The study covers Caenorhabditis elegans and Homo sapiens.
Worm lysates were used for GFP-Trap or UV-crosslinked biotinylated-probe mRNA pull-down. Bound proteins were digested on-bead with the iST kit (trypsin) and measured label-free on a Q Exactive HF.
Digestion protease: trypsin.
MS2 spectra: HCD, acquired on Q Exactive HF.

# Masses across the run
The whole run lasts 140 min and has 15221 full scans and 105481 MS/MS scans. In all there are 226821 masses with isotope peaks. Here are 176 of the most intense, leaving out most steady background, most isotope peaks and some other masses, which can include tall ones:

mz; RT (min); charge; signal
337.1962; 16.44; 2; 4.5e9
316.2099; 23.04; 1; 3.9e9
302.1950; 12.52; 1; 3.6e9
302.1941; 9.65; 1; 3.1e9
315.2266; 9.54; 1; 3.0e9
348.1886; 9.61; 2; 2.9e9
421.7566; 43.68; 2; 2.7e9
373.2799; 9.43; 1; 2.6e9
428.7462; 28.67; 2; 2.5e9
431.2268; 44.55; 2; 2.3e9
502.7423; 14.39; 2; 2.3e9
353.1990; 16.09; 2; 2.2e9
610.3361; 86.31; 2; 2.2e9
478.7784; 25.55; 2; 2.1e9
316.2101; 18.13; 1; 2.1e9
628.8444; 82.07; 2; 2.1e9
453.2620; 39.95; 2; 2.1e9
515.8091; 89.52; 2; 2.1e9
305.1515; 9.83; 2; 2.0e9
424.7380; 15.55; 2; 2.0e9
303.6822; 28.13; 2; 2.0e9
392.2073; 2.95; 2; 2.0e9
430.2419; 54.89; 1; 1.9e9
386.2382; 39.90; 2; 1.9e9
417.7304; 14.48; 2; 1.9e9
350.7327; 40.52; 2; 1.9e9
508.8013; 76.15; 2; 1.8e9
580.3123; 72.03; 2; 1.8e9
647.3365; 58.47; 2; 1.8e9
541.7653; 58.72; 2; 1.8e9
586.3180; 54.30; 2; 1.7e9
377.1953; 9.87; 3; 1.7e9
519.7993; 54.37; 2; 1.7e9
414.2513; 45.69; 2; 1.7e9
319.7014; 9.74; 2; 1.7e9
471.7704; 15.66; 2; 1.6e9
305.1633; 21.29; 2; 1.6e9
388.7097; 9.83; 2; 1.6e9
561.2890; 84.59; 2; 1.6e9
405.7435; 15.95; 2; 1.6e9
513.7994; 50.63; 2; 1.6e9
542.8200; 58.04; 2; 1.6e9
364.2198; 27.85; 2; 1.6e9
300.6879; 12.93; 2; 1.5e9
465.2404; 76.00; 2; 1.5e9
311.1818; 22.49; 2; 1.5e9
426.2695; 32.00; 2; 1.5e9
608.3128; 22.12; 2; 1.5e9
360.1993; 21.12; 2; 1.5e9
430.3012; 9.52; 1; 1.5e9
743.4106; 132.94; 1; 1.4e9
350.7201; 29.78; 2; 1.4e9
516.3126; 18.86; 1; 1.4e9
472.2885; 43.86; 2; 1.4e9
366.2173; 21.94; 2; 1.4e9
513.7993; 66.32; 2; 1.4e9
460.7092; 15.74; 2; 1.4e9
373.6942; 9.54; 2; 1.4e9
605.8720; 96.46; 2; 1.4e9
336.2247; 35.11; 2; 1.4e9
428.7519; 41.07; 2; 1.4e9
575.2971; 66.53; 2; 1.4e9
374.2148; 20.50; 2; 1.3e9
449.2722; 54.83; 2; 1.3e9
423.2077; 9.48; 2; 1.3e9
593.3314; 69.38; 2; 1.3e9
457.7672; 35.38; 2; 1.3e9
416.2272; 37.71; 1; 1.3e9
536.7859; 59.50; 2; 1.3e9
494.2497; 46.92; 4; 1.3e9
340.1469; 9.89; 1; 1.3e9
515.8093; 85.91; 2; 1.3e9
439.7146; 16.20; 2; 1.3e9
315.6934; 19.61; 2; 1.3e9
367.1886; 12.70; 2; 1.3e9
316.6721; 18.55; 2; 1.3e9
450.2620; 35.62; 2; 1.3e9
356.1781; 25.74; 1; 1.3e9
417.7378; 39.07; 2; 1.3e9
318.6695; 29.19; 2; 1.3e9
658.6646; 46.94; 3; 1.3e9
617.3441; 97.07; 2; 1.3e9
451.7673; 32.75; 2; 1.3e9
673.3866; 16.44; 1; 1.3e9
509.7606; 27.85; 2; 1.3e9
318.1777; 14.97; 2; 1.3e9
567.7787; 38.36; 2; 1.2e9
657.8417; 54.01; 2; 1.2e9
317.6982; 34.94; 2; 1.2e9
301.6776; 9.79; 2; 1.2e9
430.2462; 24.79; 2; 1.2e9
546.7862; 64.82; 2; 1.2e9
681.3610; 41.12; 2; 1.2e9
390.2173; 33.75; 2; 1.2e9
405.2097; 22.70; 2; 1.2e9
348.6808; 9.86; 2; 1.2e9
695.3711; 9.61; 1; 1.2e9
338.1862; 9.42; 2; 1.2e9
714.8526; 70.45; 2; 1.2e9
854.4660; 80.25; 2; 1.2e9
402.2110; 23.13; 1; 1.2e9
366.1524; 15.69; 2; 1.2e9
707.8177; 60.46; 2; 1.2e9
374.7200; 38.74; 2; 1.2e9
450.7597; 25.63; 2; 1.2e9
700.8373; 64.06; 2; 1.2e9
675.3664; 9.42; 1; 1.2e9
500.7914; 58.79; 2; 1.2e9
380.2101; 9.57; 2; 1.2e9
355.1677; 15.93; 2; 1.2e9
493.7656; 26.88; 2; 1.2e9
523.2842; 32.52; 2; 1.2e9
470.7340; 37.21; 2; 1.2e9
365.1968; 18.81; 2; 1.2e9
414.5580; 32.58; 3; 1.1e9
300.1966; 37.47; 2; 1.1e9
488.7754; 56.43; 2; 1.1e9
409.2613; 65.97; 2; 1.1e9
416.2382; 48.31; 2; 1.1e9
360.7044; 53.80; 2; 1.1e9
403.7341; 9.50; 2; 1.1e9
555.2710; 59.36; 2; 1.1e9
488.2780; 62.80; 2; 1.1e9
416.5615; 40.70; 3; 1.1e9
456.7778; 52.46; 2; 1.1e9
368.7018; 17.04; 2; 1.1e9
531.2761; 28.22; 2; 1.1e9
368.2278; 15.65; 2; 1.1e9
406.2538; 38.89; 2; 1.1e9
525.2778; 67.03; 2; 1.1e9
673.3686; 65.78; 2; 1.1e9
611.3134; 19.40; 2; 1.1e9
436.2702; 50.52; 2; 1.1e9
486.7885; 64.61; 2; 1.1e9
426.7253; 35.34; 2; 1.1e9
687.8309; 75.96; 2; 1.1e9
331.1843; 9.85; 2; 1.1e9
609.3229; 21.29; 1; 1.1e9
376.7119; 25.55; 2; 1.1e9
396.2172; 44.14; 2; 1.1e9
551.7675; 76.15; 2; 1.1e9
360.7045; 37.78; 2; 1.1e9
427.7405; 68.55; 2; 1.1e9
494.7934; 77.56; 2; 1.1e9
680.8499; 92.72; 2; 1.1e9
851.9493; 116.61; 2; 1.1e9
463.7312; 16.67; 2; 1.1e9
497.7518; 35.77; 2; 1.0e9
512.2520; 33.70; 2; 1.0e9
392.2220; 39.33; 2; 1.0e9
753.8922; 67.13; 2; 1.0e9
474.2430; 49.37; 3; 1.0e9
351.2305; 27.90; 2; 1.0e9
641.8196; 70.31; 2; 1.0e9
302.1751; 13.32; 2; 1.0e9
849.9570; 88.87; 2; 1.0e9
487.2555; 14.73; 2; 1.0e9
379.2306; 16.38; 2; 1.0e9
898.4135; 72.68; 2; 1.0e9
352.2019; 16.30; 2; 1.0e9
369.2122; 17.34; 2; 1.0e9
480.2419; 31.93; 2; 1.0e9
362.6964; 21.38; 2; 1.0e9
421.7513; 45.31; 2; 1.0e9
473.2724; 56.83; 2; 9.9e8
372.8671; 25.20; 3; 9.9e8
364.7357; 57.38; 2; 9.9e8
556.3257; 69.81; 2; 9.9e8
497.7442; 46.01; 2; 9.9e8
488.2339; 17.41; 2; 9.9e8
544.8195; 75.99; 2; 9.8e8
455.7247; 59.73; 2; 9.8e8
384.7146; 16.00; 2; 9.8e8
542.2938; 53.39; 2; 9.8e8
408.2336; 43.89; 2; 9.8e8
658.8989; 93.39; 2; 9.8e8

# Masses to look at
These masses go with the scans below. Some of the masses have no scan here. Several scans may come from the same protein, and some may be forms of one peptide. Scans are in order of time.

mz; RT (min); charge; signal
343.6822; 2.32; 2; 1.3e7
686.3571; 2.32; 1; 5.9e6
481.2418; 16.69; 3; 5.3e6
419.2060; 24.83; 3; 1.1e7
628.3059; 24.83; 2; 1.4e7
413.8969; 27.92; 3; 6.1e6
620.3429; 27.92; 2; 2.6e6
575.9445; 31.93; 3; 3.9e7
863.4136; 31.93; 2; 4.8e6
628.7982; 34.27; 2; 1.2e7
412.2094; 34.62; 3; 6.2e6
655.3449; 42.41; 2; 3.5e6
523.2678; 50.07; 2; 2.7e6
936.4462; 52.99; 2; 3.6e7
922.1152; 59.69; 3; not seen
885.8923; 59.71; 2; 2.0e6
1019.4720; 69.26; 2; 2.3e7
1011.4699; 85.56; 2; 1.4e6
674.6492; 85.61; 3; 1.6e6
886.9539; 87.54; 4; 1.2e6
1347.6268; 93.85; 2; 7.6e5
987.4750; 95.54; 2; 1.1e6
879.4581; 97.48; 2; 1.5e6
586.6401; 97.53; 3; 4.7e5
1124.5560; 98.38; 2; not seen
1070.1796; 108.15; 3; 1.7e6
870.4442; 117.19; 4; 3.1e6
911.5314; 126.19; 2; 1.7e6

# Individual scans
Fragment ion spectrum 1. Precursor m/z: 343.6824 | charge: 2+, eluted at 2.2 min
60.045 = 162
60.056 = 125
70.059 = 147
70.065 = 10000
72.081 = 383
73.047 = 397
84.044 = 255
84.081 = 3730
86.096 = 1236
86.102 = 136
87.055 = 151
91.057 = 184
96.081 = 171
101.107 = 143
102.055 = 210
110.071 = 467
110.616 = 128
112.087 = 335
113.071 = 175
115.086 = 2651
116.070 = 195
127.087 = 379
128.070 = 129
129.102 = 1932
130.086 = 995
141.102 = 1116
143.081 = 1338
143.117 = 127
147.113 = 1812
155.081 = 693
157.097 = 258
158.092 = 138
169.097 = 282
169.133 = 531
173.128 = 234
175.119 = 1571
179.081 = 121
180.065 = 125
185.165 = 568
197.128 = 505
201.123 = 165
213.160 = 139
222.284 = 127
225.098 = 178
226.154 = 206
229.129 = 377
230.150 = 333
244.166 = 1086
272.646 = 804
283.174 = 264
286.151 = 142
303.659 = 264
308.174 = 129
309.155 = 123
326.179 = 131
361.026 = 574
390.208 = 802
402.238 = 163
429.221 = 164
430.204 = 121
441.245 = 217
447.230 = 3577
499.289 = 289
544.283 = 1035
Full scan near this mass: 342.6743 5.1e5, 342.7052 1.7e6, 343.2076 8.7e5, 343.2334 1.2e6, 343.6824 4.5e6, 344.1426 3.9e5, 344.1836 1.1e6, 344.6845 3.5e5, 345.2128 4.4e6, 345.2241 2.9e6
Peak identities: 60.045 [imm. S], 70.065 [imm. P], 84.044 [imm. Q-NH3], 112.087 [imm. R-NH3], 115.086 [a2], 127.087 [internal-PG-CO], 141.102 [internal-AP-CO], 143.081 [b2], 155.081 [internal-PG], 158.092 [y1-NH3], 169.097 [internal-AP], 175.119 [y1], 272.646 [y5²⁺], 286.151 [y2-NH3], 390.208 [y3], 429.221 [y4-H2O], 430.204 [y4-NH3], 447.230 [y4], 544.283 [y5]
Possible peptides:
  AAPGSQR (0.90)
Protein: Dolichyl-diphosphooligosaccharide--protein glycosyltransferase 48 kDa subunit (DDOST, P39656, Homo sapiens) (or a close relative)

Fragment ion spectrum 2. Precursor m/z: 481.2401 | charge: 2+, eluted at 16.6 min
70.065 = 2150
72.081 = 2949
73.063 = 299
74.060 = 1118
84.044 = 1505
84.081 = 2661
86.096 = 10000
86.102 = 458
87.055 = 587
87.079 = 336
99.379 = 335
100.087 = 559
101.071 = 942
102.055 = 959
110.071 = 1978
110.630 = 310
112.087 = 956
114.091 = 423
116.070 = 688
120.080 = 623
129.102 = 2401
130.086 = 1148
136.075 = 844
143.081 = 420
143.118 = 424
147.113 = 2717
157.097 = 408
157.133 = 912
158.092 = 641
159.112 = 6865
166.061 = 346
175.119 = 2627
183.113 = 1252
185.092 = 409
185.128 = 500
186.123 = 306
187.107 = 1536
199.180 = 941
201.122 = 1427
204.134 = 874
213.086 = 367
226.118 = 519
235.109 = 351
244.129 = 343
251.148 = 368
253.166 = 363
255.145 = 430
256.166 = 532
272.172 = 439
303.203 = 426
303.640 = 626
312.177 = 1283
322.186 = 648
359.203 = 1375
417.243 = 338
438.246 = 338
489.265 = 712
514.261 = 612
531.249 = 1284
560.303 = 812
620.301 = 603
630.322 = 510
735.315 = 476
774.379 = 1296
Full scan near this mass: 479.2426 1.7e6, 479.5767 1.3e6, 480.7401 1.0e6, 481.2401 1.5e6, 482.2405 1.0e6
Peak identities: 70.065 [imm. P], 72.081 [imm. V], 112.087 [imm. R-NH3], 158.092 [y1-NH3], 159.112 [a2], 175.119 [y1], 187.107 [b2], 226.118 [b3-H2O], 244.129 [b3], 255.145 [y2-NH3], 272.172 [y2], 359.203 [y3], 531.249 [y5], 630.322 [y6], 774.379 [y8]
Possible peptides:
  SVGSVGDSPR picked at isotope +1 (0.99)
Protein: Zinc finger CCCH domain-containing protein 3 (ZC3H3, Q8IXZ2, Homo sapiens)

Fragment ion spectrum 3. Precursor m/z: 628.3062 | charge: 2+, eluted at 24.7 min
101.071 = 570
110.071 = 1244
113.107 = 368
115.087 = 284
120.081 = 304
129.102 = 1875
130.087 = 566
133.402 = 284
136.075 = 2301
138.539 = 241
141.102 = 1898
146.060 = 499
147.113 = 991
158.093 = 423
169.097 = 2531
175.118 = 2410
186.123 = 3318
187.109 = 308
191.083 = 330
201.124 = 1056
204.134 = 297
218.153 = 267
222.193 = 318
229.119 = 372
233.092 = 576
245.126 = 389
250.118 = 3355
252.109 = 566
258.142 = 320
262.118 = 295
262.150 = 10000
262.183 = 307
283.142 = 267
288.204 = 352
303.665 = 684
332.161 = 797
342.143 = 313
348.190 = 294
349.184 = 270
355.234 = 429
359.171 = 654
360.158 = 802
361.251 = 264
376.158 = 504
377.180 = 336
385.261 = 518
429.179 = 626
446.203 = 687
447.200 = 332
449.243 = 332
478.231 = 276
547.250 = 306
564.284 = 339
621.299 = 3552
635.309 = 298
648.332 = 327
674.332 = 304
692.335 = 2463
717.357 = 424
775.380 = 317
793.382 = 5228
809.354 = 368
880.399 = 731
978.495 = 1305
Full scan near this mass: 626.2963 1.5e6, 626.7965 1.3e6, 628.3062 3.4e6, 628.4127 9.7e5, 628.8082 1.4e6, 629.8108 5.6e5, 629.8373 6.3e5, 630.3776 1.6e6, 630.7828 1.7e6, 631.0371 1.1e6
Peak identities: 120.081 [imm. F], 136.075 [imm. Y], 141.102 [internal-AP-CO], 158.093 [y1-NH3], 169.097 [internal-AP], 175.118 [y1], 245.126 [y2-NH3], 250.118 [a2], 262.150 [y2], 349.184 [internal-YK(cam)], 359.171 [y3-H2O], 377.180 [y3], 446.203 [b3-NH3], 547.250 [b4-NH3], 621.299 [y5], 635.309 [b5], 692.335 [y6], 775.380 [y7-H2O], 793.382 [y7], 978.495 [y8]
Possible peptides:
  NYK(cam)TAPFDSR (0.90)
Protein: Cytochrome c oxidase subunit 6B1 (COX6B1, P14854, Homo sapiens)

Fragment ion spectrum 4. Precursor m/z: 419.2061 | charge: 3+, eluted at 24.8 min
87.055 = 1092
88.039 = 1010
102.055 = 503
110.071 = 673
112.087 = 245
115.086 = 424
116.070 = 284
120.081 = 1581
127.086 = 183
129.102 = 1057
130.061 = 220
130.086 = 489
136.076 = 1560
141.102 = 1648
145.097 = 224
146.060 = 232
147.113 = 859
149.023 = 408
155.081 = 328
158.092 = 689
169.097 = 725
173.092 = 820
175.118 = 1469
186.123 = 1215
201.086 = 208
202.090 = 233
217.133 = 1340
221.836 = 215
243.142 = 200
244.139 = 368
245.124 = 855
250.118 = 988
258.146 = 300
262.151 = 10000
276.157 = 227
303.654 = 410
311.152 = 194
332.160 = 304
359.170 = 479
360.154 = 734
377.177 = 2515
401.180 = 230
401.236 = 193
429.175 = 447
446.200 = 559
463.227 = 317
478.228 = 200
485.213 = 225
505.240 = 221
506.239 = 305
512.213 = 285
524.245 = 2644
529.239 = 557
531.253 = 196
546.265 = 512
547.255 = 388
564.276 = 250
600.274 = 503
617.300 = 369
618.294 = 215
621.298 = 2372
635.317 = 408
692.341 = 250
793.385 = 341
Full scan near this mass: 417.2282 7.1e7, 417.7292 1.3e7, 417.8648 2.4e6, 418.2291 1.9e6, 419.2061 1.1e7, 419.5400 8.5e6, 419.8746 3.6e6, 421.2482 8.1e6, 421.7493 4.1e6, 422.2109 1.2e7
Peak identities: 87.055 [imm. N], 88.039 [imm. D], 112.087 [imm. R-NH3], 120.081 [imm. F], 136.076 [imm. Y], 141.102 [internal-AP-CO], 145.097 [internal-TA-CO], 155.081 [internal-TA-H2O], 158.092 [y1-NH3], 169.097 [internal-AP], 173.092 [internal-TA], 175.118 [y1], 244.139 [y2-H2O], 245.124 [y2-NH3], 262.151 [y2], 311.152 [y5²⁺], 359.170 [y3-H2O], 360.154 [y3-NH3], 377.177 [y3], 446.200 [b3-NH3], 463.227 [b3], 506.239 [y4-H2O], 524.245 [y4], 546.265 [b4-H2O], 547.255 [b4-NH3], 564.276 [b4], 617.300 [b5-H2O], 621.298 [y5], 635.317 [b5], 692.341 [y6], 793.385 [y7]
Possible peptides:
  (cam)-NYKTAPFDSR (0.35)
  NYK(cam)TAPFDSR (0.35)
The doubt is over which residue is modified.
Protein: Cytochrome c oxidase subunit 6B1 (COX6B1, P14854, Homo sapiens), if the peptide is right

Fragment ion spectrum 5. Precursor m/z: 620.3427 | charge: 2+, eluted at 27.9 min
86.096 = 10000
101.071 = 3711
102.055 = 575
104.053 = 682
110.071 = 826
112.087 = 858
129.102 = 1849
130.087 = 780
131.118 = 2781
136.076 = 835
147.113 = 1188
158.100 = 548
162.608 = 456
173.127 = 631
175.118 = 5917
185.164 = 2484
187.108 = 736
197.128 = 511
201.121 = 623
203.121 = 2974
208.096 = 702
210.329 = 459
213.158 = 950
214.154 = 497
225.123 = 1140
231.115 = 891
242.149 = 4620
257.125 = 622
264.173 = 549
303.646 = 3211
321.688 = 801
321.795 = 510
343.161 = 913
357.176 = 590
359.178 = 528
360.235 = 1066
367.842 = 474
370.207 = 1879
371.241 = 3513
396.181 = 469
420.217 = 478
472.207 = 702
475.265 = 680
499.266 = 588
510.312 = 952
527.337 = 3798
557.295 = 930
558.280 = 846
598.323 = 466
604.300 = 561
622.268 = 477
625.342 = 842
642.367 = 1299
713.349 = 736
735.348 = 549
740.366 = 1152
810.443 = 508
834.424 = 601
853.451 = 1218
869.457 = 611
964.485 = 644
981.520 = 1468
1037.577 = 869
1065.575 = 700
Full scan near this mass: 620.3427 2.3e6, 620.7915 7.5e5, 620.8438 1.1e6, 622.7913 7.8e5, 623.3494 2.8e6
Peak identities: 86.096 [imm. L/I], 101.071 [imm. Q], 112.087 [imm. R-NH3], 175.118 [y1], 197.128 [internal-PV], 214.154 [a2], 225.123 [b2-NH3], 242.149 [b2], 257.125 [internal-QQ], 321.688 [y5²⁺], 357.176 [internal-QLD], 370.207 [b3], 371.241 [y3], 472.207 [internal-QLDD], 510.312 [y4-NH3], 527.337 [y4], 598.323 [b5], 625.342 [y5-NH3], 642.367 [y5], 713.349 [b6], 740.366 [y6-NH3], 853.451 [y7-NH3], 869.457 [b7], 981.520 [y8-NH3], 1037.577 [a9], 1065.575 [b9]
Possible peptides:
  LQQLDDRPVR (0.99)
Protein: Centrosomal protein of 72 kDa (CEP72, Q9P209, Homo sapiens)

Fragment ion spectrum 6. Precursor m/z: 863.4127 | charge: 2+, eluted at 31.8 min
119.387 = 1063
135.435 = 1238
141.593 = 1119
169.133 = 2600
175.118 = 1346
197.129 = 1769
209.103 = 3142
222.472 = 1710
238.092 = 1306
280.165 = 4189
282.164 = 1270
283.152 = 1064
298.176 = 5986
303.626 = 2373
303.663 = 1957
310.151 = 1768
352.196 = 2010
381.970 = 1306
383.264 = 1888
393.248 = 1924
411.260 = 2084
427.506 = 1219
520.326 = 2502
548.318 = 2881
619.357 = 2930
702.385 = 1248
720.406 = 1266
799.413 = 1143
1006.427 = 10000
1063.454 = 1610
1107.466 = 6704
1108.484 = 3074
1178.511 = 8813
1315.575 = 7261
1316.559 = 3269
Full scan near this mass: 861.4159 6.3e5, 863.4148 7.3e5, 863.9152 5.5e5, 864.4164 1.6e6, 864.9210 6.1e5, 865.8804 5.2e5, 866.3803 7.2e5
Peak identities: 169.133 [a2], 175.118 [y1], 197.129 [b2], 209.103 [internal-HA], 280.165 [b3-H2O], 298.176 [b3], 310.151 [internal-HAT], 352.196 [internal-TIH], 383.264 [a4], 393.248 [b4-H2O], 411.260 [b4], 520.326 [a5], 548.318 [b5], 619.357 [b6], 702.385 [b7-H2O], 720.406 [b7], 1006.427 [y9], 1107.466 [y10], 1178.511 [y11], 1315.575 [y12]
Possible peptides:
  PVTIHATPEGTSEAC(cam)R (0.90)
Protein: Insulin-like growth factor 2 mRNA-binding protein 2 (IGF2BP2, Q9Y6M1, Homo sapiens)

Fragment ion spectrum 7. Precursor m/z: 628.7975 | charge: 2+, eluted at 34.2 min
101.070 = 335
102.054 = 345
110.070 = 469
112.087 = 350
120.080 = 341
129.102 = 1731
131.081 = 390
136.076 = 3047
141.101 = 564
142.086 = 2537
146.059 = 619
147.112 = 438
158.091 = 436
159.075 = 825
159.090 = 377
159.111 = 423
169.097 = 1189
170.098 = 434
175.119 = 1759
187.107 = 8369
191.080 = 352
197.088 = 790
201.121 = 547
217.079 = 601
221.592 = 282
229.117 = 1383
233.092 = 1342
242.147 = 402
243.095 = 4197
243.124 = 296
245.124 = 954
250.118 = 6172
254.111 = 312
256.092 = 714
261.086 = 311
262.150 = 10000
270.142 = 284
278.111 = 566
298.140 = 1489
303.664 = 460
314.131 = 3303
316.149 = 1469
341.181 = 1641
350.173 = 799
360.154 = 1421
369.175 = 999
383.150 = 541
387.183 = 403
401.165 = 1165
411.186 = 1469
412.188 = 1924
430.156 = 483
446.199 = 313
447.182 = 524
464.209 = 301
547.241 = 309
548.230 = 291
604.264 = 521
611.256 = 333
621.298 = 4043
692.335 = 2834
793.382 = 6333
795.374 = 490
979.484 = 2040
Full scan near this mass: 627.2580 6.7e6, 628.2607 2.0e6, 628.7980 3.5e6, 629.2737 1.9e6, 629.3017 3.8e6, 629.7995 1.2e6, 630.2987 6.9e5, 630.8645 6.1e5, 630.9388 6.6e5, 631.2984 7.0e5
Against scan 3, the neutral mass is about 0.98 Da heavier. Shared peaks include that scan's y1, y2, y5, y6 and y7. Shifted by that mass: scan 3's y8 to 979.484.
Peak identities: 112.087 [imm. R-NH3], 120.080 [imm. F], 136.076 [imm. Y], 141.101 [internal-AP-CO], 158.091 [y1-NH3], 169.097 [internal-AP], 175.119 [y1], 245.124 [y2-NH3], 250.118 [a2], 261.086 [b2-NH3], 262.150 [y2], 270.142 [internal-TAP], 278.111 [b2], 350.173 [internal-YK(cm)], 360.154 [y3-NH3], 446.199 [b3-H2O], 447.182 [b3-NH3], 464.209 [b3], 548.230 [b4-NH3], 621.298 [y5], 692.335 [y6], 793.382 [y7], 979.484 [y8]
Possible peptides:
  NYK(cm)TAPFDSR (0.75)
Protein: Cytochrome c oxidase subunit 6B1 (COX6B1, P14854, Homo sapiens), if the peptide is right

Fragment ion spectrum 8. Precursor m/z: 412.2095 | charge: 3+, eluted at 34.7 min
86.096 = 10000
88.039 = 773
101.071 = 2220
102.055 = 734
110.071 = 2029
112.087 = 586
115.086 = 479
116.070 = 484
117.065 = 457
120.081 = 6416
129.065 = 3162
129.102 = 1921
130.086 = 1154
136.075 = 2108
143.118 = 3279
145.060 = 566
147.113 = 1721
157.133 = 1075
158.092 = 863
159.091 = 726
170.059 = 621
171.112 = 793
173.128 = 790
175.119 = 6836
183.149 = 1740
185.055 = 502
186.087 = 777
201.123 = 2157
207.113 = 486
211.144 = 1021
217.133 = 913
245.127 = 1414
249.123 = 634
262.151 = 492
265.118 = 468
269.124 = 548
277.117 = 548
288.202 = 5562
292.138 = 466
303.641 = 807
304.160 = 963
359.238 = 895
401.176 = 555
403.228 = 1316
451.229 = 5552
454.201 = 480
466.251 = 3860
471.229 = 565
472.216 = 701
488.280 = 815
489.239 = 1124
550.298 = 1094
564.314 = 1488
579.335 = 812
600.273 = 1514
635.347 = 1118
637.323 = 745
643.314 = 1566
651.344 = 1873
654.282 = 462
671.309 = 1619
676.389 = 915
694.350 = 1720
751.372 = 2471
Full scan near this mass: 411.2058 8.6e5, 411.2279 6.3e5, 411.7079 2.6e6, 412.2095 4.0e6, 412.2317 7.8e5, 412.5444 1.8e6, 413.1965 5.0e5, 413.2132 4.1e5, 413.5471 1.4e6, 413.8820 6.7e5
Peak identities: 86.096 [imm. L/I], 88.039 [imm. D], 101.071 [imm. Q], 102.055 [a1], 112.087 [imm. R-NH3], 120.081 [imm. F], 158.092 [y1-NH3], 175.119 [y1], 269.124 [b2-NH3], 304.160 [y2], 401.176 [b3], 451.229 [y3], 454.201 [b4-H2O], 471.229 [internal-RDAQ], 472.216 [b4], 564.314 [y4], 600.273 [b5], 635.347 [y5], 643.314 [a6], 654.282 [b6-NH3], 671.309 [b6]
Possible peptides:
  ERDAQAIFER (0.99)
Protein: E3 ubiquitin-protein ligase RNF113A (RNF113A, O15541, Homo sapiens)

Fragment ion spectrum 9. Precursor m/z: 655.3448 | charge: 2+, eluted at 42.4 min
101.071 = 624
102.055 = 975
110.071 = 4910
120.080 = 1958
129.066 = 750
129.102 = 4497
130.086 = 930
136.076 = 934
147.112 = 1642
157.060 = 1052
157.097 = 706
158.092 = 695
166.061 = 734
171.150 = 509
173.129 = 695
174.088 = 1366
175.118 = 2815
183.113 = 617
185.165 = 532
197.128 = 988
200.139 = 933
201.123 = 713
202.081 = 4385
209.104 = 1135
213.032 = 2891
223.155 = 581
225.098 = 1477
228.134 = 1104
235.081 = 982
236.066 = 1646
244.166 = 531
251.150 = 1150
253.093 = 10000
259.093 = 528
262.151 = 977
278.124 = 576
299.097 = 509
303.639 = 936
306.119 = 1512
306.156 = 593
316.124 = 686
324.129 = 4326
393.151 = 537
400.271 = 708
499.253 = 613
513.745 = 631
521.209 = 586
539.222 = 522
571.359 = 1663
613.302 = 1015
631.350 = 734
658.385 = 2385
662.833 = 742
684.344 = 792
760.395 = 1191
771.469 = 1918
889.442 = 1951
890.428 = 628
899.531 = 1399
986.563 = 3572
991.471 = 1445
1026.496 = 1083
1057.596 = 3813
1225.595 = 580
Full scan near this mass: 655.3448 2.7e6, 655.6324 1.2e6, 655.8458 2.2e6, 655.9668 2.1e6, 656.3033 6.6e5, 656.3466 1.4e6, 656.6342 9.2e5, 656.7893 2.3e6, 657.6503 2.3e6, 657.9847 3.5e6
Peak identities: 101.071 [imm. Q], 110.071 [imm. H], 158.092 [y1-NH3], 173.129 [internal-LS-CO], 175.118 [y1], 183.113 [internal-LS-H2O], 197.128 [internal-PV], 201.123 [internal-LS], 209.104 [internal-HA], 225.098 [a2], 235.081 [b2-H2O], 253.093 [b2], 262.151 [y2], 306.119 [b3-H2O], 324.129 [b3], 393.151 [b4-H2O], 521.209 [b5-H2O], 539.222 [b5], 571.359 [y5], 658.385 [y6], 771.469 [y7], 899.531 [y8], 986.563 [y9], 1057.596 [y10]
Possible peptides:
  DHASQLSPVLSR (0.99)
Protein: Zinc finger CCCH domain-containing protein 3 (ZC3H3, Q8IXZ2, Homo sapiens)

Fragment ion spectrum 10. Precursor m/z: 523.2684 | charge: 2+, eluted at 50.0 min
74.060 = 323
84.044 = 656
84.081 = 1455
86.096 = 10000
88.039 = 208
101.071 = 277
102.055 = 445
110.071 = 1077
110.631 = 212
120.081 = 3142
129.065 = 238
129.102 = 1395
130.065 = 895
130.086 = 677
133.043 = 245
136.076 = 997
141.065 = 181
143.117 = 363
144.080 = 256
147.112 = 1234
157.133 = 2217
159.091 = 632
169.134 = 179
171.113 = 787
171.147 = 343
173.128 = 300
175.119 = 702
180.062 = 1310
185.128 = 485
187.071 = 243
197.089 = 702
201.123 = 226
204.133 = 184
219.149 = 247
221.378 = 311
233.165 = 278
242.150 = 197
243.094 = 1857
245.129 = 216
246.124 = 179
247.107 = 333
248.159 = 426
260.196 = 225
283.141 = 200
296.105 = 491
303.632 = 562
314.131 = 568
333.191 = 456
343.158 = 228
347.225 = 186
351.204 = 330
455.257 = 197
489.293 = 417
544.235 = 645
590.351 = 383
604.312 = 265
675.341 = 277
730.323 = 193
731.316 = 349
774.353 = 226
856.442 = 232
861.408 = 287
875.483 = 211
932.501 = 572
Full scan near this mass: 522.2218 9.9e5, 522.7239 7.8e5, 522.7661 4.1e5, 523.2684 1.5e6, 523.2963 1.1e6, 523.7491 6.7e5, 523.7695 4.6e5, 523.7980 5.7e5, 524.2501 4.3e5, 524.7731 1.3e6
Peak identities: 84.044 [imm. E-H2O], 84.081 [imm. K-NH3], 86.096 [imm. L/I], 88.039 [imm. D], 102.055 [imm. E], 129.102 [y1-H2O], 130.086 [y1-NH3], 147.112 [y1], 157.133 [a2], 185.128 [b2], 204.133 [y2], 675.341 [y6], 861.408 [y8]
Possible peptides:
  LAEGAERDGK (0.95)
Protein: Coatomer subunit beta' (COPB2, P35606, Homo sapiens)

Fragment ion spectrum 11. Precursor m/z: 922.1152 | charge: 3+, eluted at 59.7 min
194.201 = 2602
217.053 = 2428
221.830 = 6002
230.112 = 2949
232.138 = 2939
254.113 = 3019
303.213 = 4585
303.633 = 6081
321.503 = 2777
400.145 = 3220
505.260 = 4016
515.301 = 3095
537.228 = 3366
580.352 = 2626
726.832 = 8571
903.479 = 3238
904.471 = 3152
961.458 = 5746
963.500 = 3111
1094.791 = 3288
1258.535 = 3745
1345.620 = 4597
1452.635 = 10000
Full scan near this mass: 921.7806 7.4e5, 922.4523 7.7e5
Peak identities: 230.112 [b2], 505.260 [y5], 726.832 [y15²⁺], 961.458 [y11], 1258.535 [y13], 1452.635 [y15]
Possible peptides:
  QTPSSAALTAAAVAAPPHC(cam)PGGSASPSSSK picked at isotope +1 (0.60)
Protein: Zinc finger CCCH domain-containing protein 3 (ZC3H3, Q8IXZ2, Homo sapiens), if the peptide is right

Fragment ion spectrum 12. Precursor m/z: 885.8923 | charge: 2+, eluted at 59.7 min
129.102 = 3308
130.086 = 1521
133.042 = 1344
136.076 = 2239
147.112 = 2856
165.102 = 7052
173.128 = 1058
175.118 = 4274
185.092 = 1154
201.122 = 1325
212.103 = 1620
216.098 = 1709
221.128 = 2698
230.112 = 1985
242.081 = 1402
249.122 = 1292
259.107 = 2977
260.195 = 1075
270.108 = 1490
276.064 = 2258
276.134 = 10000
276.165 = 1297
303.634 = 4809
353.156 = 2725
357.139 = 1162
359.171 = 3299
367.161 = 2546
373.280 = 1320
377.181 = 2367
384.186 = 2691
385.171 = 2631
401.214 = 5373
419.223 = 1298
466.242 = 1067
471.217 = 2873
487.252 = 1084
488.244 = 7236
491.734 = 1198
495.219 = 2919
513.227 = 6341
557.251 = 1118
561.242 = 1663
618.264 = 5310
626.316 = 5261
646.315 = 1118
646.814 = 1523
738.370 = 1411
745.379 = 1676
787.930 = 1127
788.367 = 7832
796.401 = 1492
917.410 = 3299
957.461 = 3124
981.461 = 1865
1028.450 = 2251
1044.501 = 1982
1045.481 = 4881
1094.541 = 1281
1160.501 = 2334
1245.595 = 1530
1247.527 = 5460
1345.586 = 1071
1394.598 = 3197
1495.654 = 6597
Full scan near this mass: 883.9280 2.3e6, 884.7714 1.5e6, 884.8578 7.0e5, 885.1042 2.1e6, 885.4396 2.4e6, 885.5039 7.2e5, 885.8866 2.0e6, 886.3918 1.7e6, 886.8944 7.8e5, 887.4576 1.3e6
Peak identities: 133.042 [imm. C(cam)], 175.118 [y1], 212.103 [internal-QT-H2O], 221.128 [internal-TF-CO], 230.112 [internal-QT], 249.122 [internal-TF], 259.107 [b2-NH3], 276.134 [b2], 359.171 [b3-H2O], 377.181 [b3], 384.186 [y3-NH3], 401.214 [y3], 561.242 [y4], 618.264 [y5], 788.367 [y7], 917.410 [y8], 1028.450 [y9-NH3], 1045.481 [y9], 1160.501 [y10], 1247.527 [y11], 1394.598 [y12], 1495.654 [y13]
Possible peptides:
  FQTFSDQEGLGC(cam)PER (0.99)
Protein: Centrosomal protein of 72 kDa (CEP72, Q9P209, Homo sapiens)

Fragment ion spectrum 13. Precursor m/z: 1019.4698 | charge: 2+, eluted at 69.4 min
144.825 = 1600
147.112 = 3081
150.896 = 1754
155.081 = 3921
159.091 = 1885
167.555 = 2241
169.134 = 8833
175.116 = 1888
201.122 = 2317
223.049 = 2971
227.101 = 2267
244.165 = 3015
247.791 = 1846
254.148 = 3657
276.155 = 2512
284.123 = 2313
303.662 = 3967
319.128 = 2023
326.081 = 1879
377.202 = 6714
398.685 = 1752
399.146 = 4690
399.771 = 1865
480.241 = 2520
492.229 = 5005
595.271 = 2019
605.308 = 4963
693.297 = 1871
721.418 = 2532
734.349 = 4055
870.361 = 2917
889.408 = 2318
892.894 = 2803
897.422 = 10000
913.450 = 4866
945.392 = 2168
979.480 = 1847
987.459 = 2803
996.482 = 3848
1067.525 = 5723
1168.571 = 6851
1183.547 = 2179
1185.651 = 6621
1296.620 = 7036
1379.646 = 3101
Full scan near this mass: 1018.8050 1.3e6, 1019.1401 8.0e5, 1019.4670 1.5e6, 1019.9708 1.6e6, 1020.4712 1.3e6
Peak identities: 147.112 [y1], 155.081 [internal-GP], 169.134 [a2], 227.101 [internal-PE], 254.148 [b3], 276.155 [y2], 284.123 [internal-GPE], 377.202 [y3], 480.241 [b5], 492.229 [y4], 595.271 [b6], 605.308 [y5], 734.349 [y6], 870.361 [b9], 892.894 [y16²⁺], 897.422 [y7], 996.482 [y8], 1067.525 [y9], 1168.571 [y10], 1296.620 [y12]
Possible peptides:
  PVGPEDM(ox)GATAVYELDTEK (0.98)
Protein: E3 ubiquitin-protein ligase RNF113A (RNF113A, O15541, Homo sapiens)

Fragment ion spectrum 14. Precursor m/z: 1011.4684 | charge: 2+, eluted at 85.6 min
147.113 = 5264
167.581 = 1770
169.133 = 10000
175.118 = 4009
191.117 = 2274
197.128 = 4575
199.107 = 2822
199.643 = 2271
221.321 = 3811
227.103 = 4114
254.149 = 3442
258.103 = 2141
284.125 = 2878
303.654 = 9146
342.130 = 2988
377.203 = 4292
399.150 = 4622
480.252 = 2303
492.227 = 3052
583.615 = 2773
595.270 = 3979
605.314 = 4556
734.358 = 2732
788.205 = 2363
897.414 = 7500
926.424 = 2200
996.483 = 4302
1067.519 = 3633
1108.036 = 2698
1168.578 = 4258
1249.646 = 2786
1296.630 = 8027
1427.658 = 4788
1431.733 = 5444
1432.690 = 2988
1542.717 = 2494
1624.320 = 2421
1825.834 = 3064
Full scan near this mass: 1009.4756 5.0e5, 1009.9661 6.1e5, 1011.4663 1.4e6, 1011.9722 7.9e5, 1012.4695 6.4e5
Relative to scan 13, the neutral mass is about 16.00 Da lighter. Shared peaks include scan 13's y4, y5, y6, y7, y8, y9, y10 and y12.
Peak identities: 147.113 [y1], 169.133 [a2], 197.128 [b2], 199.107 [internal-PE-CO], 227.103 [internal-PE], 254.149 [b3], 284.125 [internal-GPE], 342.130 [internal-PED], 377.203 [y3], 399.150 [internal-GPED], 480.252 [b5], 492.227 [y4], 595.270 [b6], 605.314 [y5], 734.358 [y6], 897.414 [y7], 996.483 [y8], 1067.519 [y9], 1168.578 [y10], 1296.630 [y12], 1427.658 [y13], 1542.717 [y14], 1825.834 [y17]
Possible peptides:
  PVGPEDMGATAVYELDTEK (0.99)
Protein: E3 ubiquitin-protein ligase RNF113A (RNF113A, O15541, Homo sapiens)

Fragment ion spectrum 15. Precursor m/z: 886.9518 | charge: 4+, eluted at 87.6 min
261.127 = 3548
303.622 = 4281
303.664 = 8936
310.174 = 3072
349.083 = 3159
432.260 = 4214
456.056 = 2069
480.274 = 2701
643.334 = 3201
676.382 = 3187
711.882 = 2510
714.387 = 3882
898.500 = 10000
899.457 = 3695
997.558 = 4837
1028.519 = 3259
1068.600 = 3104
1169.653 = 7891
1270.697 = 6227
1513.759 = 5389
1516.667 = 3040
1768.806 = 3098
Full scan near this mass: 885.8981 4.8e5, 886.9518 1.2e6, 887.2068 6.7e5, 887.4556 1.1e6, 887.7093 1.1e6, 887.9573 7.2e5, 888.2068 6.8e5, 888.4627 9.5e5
Peak identities: 310.174 [y2], 480.274 [y4], 643.334 [y5], 676.382 [y18³⁺], 714.387 [y6], 898.500 [y8], 997.558 [y9], 1068.600 [y10], 1169.653 [y11], 1270.697 [y12], 1513.759 [y14]
Possible peptides:
  RSVMDATQIAGLN(deam)C(cam)LRLMNETTAVALAYGIYK (0.55)
  RSVMDATQIAGLNC(cam)LRLMN(deam)ETTAVALAYGIYK (0.15)
  RSVMDATQIAGLNC(cam)LRLMNETTAVALAYGIYK picked at isotope +1 (0.10)
  RSVMDATQ(deam)IAGLNC(cam)LRLMNETTAVALAYGIYK (0.10)
A deamidated peptide is hard to tell from a heavier isotope of the unmodified one.
Protein: Heat shock 70 kDa protein 4 (HSPA4, P34932, Homo sapiens)

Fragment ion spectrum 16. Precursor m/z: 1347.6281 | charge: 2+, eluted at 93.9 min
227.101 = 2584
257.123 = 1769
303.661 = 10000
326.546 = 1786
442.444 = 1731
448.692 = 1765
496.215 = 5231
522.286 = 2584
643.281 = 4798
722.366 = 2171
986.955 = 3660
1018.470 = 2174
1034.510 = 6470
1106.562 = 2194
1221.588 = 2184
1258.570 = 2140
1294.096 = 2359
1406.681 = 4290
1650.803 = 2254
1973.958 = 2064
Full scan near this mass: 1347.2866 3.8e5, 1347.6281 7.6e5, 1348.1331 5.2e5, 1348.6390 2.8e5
Peak identities: 257.123 [internal-QQ], 496.215 [b4], 522.286 [y4], 643.281 [b5], 722.366 [y6], 986.955 [b18²⁺], 1034.510 [y10], 1406.681 [y13]
Possible peptides:
  (pyro)-QQQQFSSLDDKPQFPGASAEFIDK (0.90)
Protein: 2-oxoisovalerate dehydrogenase subunit alpha, mitochondrial (BCKDHA, P12694, Homo sapiens)

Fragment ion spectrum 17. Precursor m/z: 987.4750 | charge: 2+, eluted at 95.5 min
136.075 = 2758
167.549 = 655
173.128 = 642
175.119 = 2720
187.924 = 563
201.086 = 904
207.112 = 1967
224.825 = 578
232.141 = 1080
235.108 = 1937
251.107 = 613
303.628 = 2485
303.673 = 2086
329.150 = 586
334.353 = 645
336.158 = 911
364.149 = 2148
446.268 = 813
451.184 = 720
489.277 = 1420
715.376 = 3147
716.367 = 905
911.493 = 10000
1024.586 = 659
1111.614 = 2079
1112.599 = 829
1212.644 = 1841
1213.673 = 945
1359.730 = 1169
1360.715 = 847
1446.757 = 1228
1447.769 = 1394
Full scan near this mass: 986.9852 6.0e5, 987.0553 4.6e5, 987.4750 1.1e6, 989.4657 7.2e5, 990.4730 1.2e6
Peak identities: 136.075 [imm. Y], 175.119 [y1], 201.086 [internal-AE], 207.112 [a2], 235.108 [b2], 336.158 [a3], 364.149 [b3], 451.184 [internal-AEYS], 489.277 [y4], 715.376 [y6], 911.493 [y8], 1024.586 [y9], 1111.614 [y10], 1212.644 [y11], 1359.730 [y12], 1446.757 [y13], 1447.769 [y13 13C]
Possible peptides:
  YAEYSFTSLPVPESNLR picked at isotope +1 (0.45)
Protein: Telomere-associated protein RIF1 (RIF1, Q5UIP0, Homo sapiens), if the peptide is right

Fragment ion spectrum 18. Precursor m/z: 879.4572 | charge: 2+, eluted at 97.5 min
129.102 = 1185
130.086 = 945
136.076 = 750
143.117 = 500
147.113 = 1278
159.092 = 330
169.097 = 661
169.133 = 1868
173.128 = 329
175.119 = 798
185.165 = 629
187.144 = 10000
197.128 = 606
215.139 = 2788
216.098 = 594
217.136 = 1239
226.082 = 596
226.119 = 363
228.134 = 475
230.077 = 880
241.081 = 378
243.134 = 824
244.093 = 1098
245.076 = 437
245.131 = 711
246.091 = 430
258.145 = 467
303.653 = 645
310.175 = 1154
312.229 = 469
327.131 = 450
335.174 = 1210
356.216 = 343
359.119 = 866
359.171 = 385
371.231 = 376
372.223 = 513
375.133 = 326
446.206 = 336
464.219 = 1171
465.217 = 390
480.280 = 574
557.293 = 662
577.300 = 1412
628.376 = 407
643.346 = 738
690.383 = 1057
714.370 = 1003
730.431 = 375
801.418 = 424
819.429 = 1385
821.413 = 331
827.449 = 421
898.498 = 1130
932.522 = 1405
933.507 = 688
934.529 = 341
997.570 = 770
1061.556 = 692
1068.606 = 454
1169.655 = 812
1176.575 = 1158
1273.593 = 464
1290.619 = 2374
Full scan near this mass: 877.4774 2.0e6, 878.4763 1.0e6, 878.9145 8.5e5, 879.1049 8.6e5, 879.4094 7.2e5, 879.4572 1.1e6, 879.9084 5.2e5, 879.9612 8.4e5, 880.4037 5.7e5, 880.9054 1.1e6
Peak identities: 129.102 [y1-H2O], 130.086 [y1-NH3], 136.076 [imm. Y], 147.113 [y1], 217.136 [a2], 245.131 [b2], 310.175 [y2], 359.171 [b3], 375.133 [internal-MNE], 480.280 [y4], 643.346 [y5], 898.498 [y8], 997.570 [y9], 1068.606 [y10], 1169.655 [y11]
Possible peptides:
  LMNETTAVALAYGIYK (0.99)
Protein: Heat shock 70 kDa protein 4 (HSPA4, P34932, Homo sapiens) (or a close relative)

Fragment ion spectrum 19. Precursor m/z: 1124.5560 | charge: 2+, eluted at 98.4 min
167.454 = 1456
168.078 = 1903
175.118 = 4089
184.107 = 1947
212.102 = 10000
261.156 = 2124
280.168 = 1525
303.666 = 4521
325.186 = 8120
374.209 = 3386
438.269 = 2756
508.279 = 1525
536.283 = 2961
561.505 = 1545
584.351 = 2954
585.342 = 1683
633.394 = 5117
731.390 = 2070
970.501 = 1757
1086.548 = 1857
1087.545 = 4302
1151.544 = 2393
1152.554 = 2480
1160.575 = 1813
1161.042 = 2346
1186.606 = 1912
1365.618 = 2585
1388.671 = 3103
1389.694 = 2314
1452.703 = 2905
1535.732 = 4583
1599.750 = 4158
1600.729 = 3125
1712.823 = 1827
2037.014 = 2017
Peak identities: 175.118 [y1], 184.107 [a2], 212.102 [b2], 325.186 [internal-PNL], 438.269 [internal-PNLL], 536.283 [b5], 584.351 [y5], 585.342 [internal-PNLLF], 731.390 [y6], 970.501 [y16²⁺], 1151.544 [y9], 1152.554 [y9 13C], 1388.671 [b12], 1452.703 [y12], 1599.750 [y13], 1712.823 [y14], 2037.014 [y17]
Possible peptides:
  PNPNLLFSDVYQEM(ox)PAQLR (0.99)
Protein: 2-oxoisovalerate dehydrogenase subunit alpha, mitochondrial (BCKDHA, P12694, Homo sapiens)

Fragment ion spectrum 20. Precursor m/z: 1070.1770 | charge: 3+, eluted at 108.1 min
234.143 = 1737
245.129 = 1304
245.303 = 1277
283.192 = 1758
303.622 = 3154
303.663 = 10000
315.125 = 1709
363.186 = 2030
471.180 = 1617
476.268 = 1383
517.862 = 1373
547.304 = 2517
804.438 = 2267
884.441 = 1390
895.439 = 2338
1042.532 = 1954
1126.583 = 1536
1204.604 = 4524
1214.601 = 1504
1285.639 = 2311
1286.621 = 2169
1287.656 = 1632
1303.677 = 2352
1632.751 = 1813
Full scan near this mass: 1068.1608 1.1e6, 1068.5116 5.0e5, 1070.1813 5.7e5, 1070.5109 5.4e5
Peak identities: 234.143 [y2], 363.186 [y3], 476.268 [y4], 547.304 [y5], 804.438 [y8], 895.439 [b8], 1042.532 [b9], 1204.604 [y12], 1214.601 [b11], 1285.639 [b12], 1303.677 [y13]
Possible peptides:
  HILSSVEEFTAAQDSSAMVGEDVGSLALESK picked at isotope +1 (0.60)
  HILSSVEEFTAAQ(deam)DSSAMVGEDVGSLALESK (0.30)
A deamidated peptide is hard to tell from a heavier isotope of the unmodified one.
Protein: Centrosomal protein of 72 kDa (CEP72, Q9P209, Homo sapiens)

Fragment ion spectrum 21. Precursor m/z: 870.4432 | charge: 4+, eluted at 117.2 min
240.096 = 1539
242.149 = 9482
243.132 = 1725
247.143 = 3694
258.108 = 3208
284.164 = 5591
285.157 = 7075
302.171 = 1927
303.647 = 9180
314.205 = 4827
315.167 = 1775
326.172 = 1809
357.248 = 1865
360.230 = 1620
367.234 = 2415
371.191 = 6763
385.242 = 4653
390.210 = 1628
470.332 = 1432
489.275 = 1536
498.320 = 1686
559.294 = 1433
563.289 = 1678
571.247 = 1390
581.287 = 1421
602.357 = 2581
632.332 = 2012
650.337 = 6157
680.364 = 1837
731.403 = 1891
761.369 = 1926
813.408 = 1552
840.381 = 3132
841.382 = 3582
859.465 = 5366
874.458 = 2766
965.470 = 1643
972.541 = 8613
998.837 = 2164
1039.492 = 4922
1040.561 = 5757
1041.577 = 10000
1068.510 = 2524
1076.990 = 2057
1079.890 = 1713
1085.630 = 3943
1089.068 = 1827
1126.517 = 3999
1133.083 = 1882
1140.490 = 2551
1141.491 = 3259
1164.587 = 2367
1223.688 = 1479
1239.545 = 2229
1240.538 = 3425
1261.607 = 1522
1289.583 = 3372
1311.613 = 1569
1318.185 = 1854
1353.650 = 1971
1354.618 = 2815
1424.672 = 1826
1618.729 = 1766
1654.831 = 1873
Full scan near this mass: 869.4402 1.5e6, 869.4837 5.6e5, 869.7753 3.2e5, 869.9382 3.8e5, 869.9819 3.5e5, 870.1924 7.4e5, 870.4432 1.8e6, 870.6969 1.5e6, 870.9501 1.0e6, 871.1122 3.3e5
Peak identities: 242.149 [b2], 315.167 [internal-SQV], 371.191 [b3], 489.275 [y4], 602.357 [y5], 731.403 [y6], 859.465 [y7], 965.470 [y25³⁺], 972.541 [y8], 1079.890 [y28³⁺], 1085.630 [y9], 1133.083 [y20²⁺], 1261.607 [y22²⁺], 1318.185 [y23²⁺], 1654.831 [y14]
Possible peptides:
  IQELTQMLQESHSSLVSTN(deam)EHLLQELSQVR (0.55)
  IQELTQMLQESHSSLVSTNEHLLQELSQVR picked at isotope +1 (0.15)
  IQELTQMLQ(deam)ESHSSLVSTNEHLLQELSQVR (0.05)
Protein: Centrosomal protein of 72 kDa (CEP72, Q9P209, Homo sapiens), if the peptide is right

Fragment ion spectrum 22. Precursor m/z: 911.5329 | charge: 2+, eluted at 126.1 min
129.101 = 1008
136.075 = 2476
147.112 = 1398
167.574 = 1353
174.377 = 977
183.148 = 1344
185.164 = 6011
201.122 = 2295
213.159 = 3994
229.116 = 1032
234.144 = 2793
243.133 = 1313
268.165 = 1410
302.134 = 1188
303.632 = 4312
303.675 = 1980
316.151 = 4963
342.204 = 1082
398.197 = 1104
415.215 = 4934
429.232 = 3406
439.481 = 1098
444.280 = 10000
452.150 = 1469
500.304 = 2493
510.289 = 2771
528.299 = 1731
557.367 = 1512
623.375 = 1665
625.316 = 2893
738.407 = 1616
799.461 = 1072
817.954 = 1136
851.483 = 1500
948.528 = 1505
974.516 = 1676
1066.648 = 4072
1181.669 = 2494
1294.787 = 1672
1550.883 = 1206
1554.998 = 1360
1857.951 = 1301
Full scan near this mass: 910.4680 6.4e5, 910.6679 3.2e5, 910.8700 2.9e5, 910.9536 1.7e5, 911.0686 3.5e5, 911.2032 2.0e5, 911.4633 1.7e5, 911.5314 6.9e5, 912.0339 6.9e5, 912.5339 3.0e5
Peak identities: 129.101 [y1-H2O], 147.112 [y1], 185.164 [a2], 201.122 [internal-LS], 213.159 [b2], 229.116 [internal-DI], 234.144 [y2], 243.133 [internal-LE], 268.165 [internal-PVA], 302.134 [internal-VSD], 316.151 [internal-SDI], 342.204 [internal-DII], 415.215 [b4], 429.232 [internal-SDII], 444.280 [y4], 500.304 [a5], 510.289 [b5-H2O], 528.299 [b5], 557.367 [y5], 623.375 [b6-H2O], 738.407 [b7-H2O], 1066.648 [y10], 1181.669 [y11]
Possible peptides:
  LVSDIIDPVALEIPLSK (0.99)
Protein: Telomere-associated protein RIF1 (RIF1, Q5UIP0, Homo sapiens)

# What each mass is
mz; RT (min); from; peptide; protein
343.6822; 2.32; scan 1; AAPGSQR; DDOST (or a close relative)
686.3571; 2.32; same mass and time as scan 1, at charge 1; AAPGSQR; DDOST (or a close relative)
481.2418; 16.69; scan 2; SVGSVGDSPR picked at isotope +1; ZC3H3
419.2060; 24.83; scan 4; (cam)-NYKTAPFDSR (only a guess); COX6B1, if the peptide is right
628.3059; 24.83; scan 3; NYK(cam)TAPFDSR; COX6B1
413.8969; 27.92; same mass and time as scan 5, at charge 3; LQQLDDRPVR; CEP72
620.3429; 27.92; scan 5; LQQLDDRPVR; CEP72
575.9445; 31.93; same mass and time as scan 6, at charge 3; PVTIHATPEGTSEAC(cam)R; IGF2BP2
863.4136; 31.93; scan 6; PVTIHATPEGTSEAC(cam)R; IGF2BP2
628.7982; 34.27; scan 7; NYK(cm)TAPFDSR (uncertain); COX6B1, if the peptide is right
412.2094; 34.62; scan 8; ERDAQAIFER; RNF113A
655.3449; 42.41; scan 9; DHASQLSPVLSR; ZC3H3
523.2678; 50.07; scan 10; LAEGAERDGK; COPB2
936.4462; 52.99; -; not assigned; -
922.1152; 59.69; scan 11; QTPSSAALTAAAVAAPPHC(cam)PGGSASPSSSK picked at isotope +1 (uncertain); ZC3H3, if the peptide is right
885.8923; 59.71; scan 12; FQTFSDQEGLGC(cam)PER; CEP72
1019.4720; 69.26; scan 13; PVGPEDM(ox)GATAVYELDTEK; RNF113A
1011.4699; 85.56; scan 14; PVGPEDMGATAVYELDTEK; RNF113A
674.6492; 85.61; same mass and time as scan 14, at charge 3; PVGPEDMGATAVYELDTEK; RNF113A
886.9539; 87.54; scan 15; RSVMDATQIAGLN(deam)C(cam)LRLMNETTAVALAYGIYK (uncertain); HSPA4
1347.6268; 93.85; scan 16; (pyro)-QQQQFSSLDDKPQFPGASAEFIDK; BCKDHA
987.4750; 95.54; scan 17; YAEYSFTSLPVPESNLR picked at isotope +1 (only a guess); RIF1, if the peptide is right
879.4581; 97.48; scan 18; LMNETTAVALAYGIYK; HSPA4 (or a close relative)
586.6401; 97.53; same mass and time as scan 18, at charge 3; LMNETTAVALAYGIYK; HSPA4 (or a close relative)
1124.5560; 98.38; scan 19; PNPNLLFSDVYQEM(ox)PAQLR; BCKDHA
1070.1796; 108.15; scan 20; HILSSVEEFTAAQDSSAMVGEDVGSLALESK picked at isotope +1 (uncertain); CEP72
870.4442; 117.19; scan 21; IQELTQMLQESHSSLVSTN(deam)EHLLQELSQVR (uncertain); CEP72, if the peptide is right
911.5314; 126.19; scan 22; LVSDIIDPVALEIPLSK; RIF1

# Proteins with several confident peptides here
- Scans 2 and 9: 2 peptides of Zinc finger CCCH domain-containing protein 3 (ZC3H3, Q8IXZ2, Homo sapiens). These scans cover residues 204-213 and 402-413 of its 948 residues. Scan 11 may belong here too.
- Scans 5, 12 and 20: 3 peptides of Centrosomal protein of 72 kDa (CEP72, Q9P209, Homo sapiens). These scans cover residues 131-140, 342-356 and 452-482 of its 647 residues. Scan 21 may belong here too.
- Scans 8, 13 and 14: 2 peptides of E3 ubiquitin-protein ligase RNF113A (RNF113A, O15541, Homo sapiens). These scans cover residues 108-136 of its 343 residues.
- Scans 15 and 18: 2 peptides of Heat shock 70 kDa protein 4 (HSPA4, P34932, Homo sapiens). These scans cover residues 154-185 of its 840 residues. 1 of the peptides could also come from a close relative.
- Scans 16 and 19: 2 peptides of 2-oxoisovalerate dehydrogenase subunit alpha, mitochondrial (BCKDHA, P12694, Homo sapiens). These scans cover residues 41-64 and 403-421 of its 445 residues.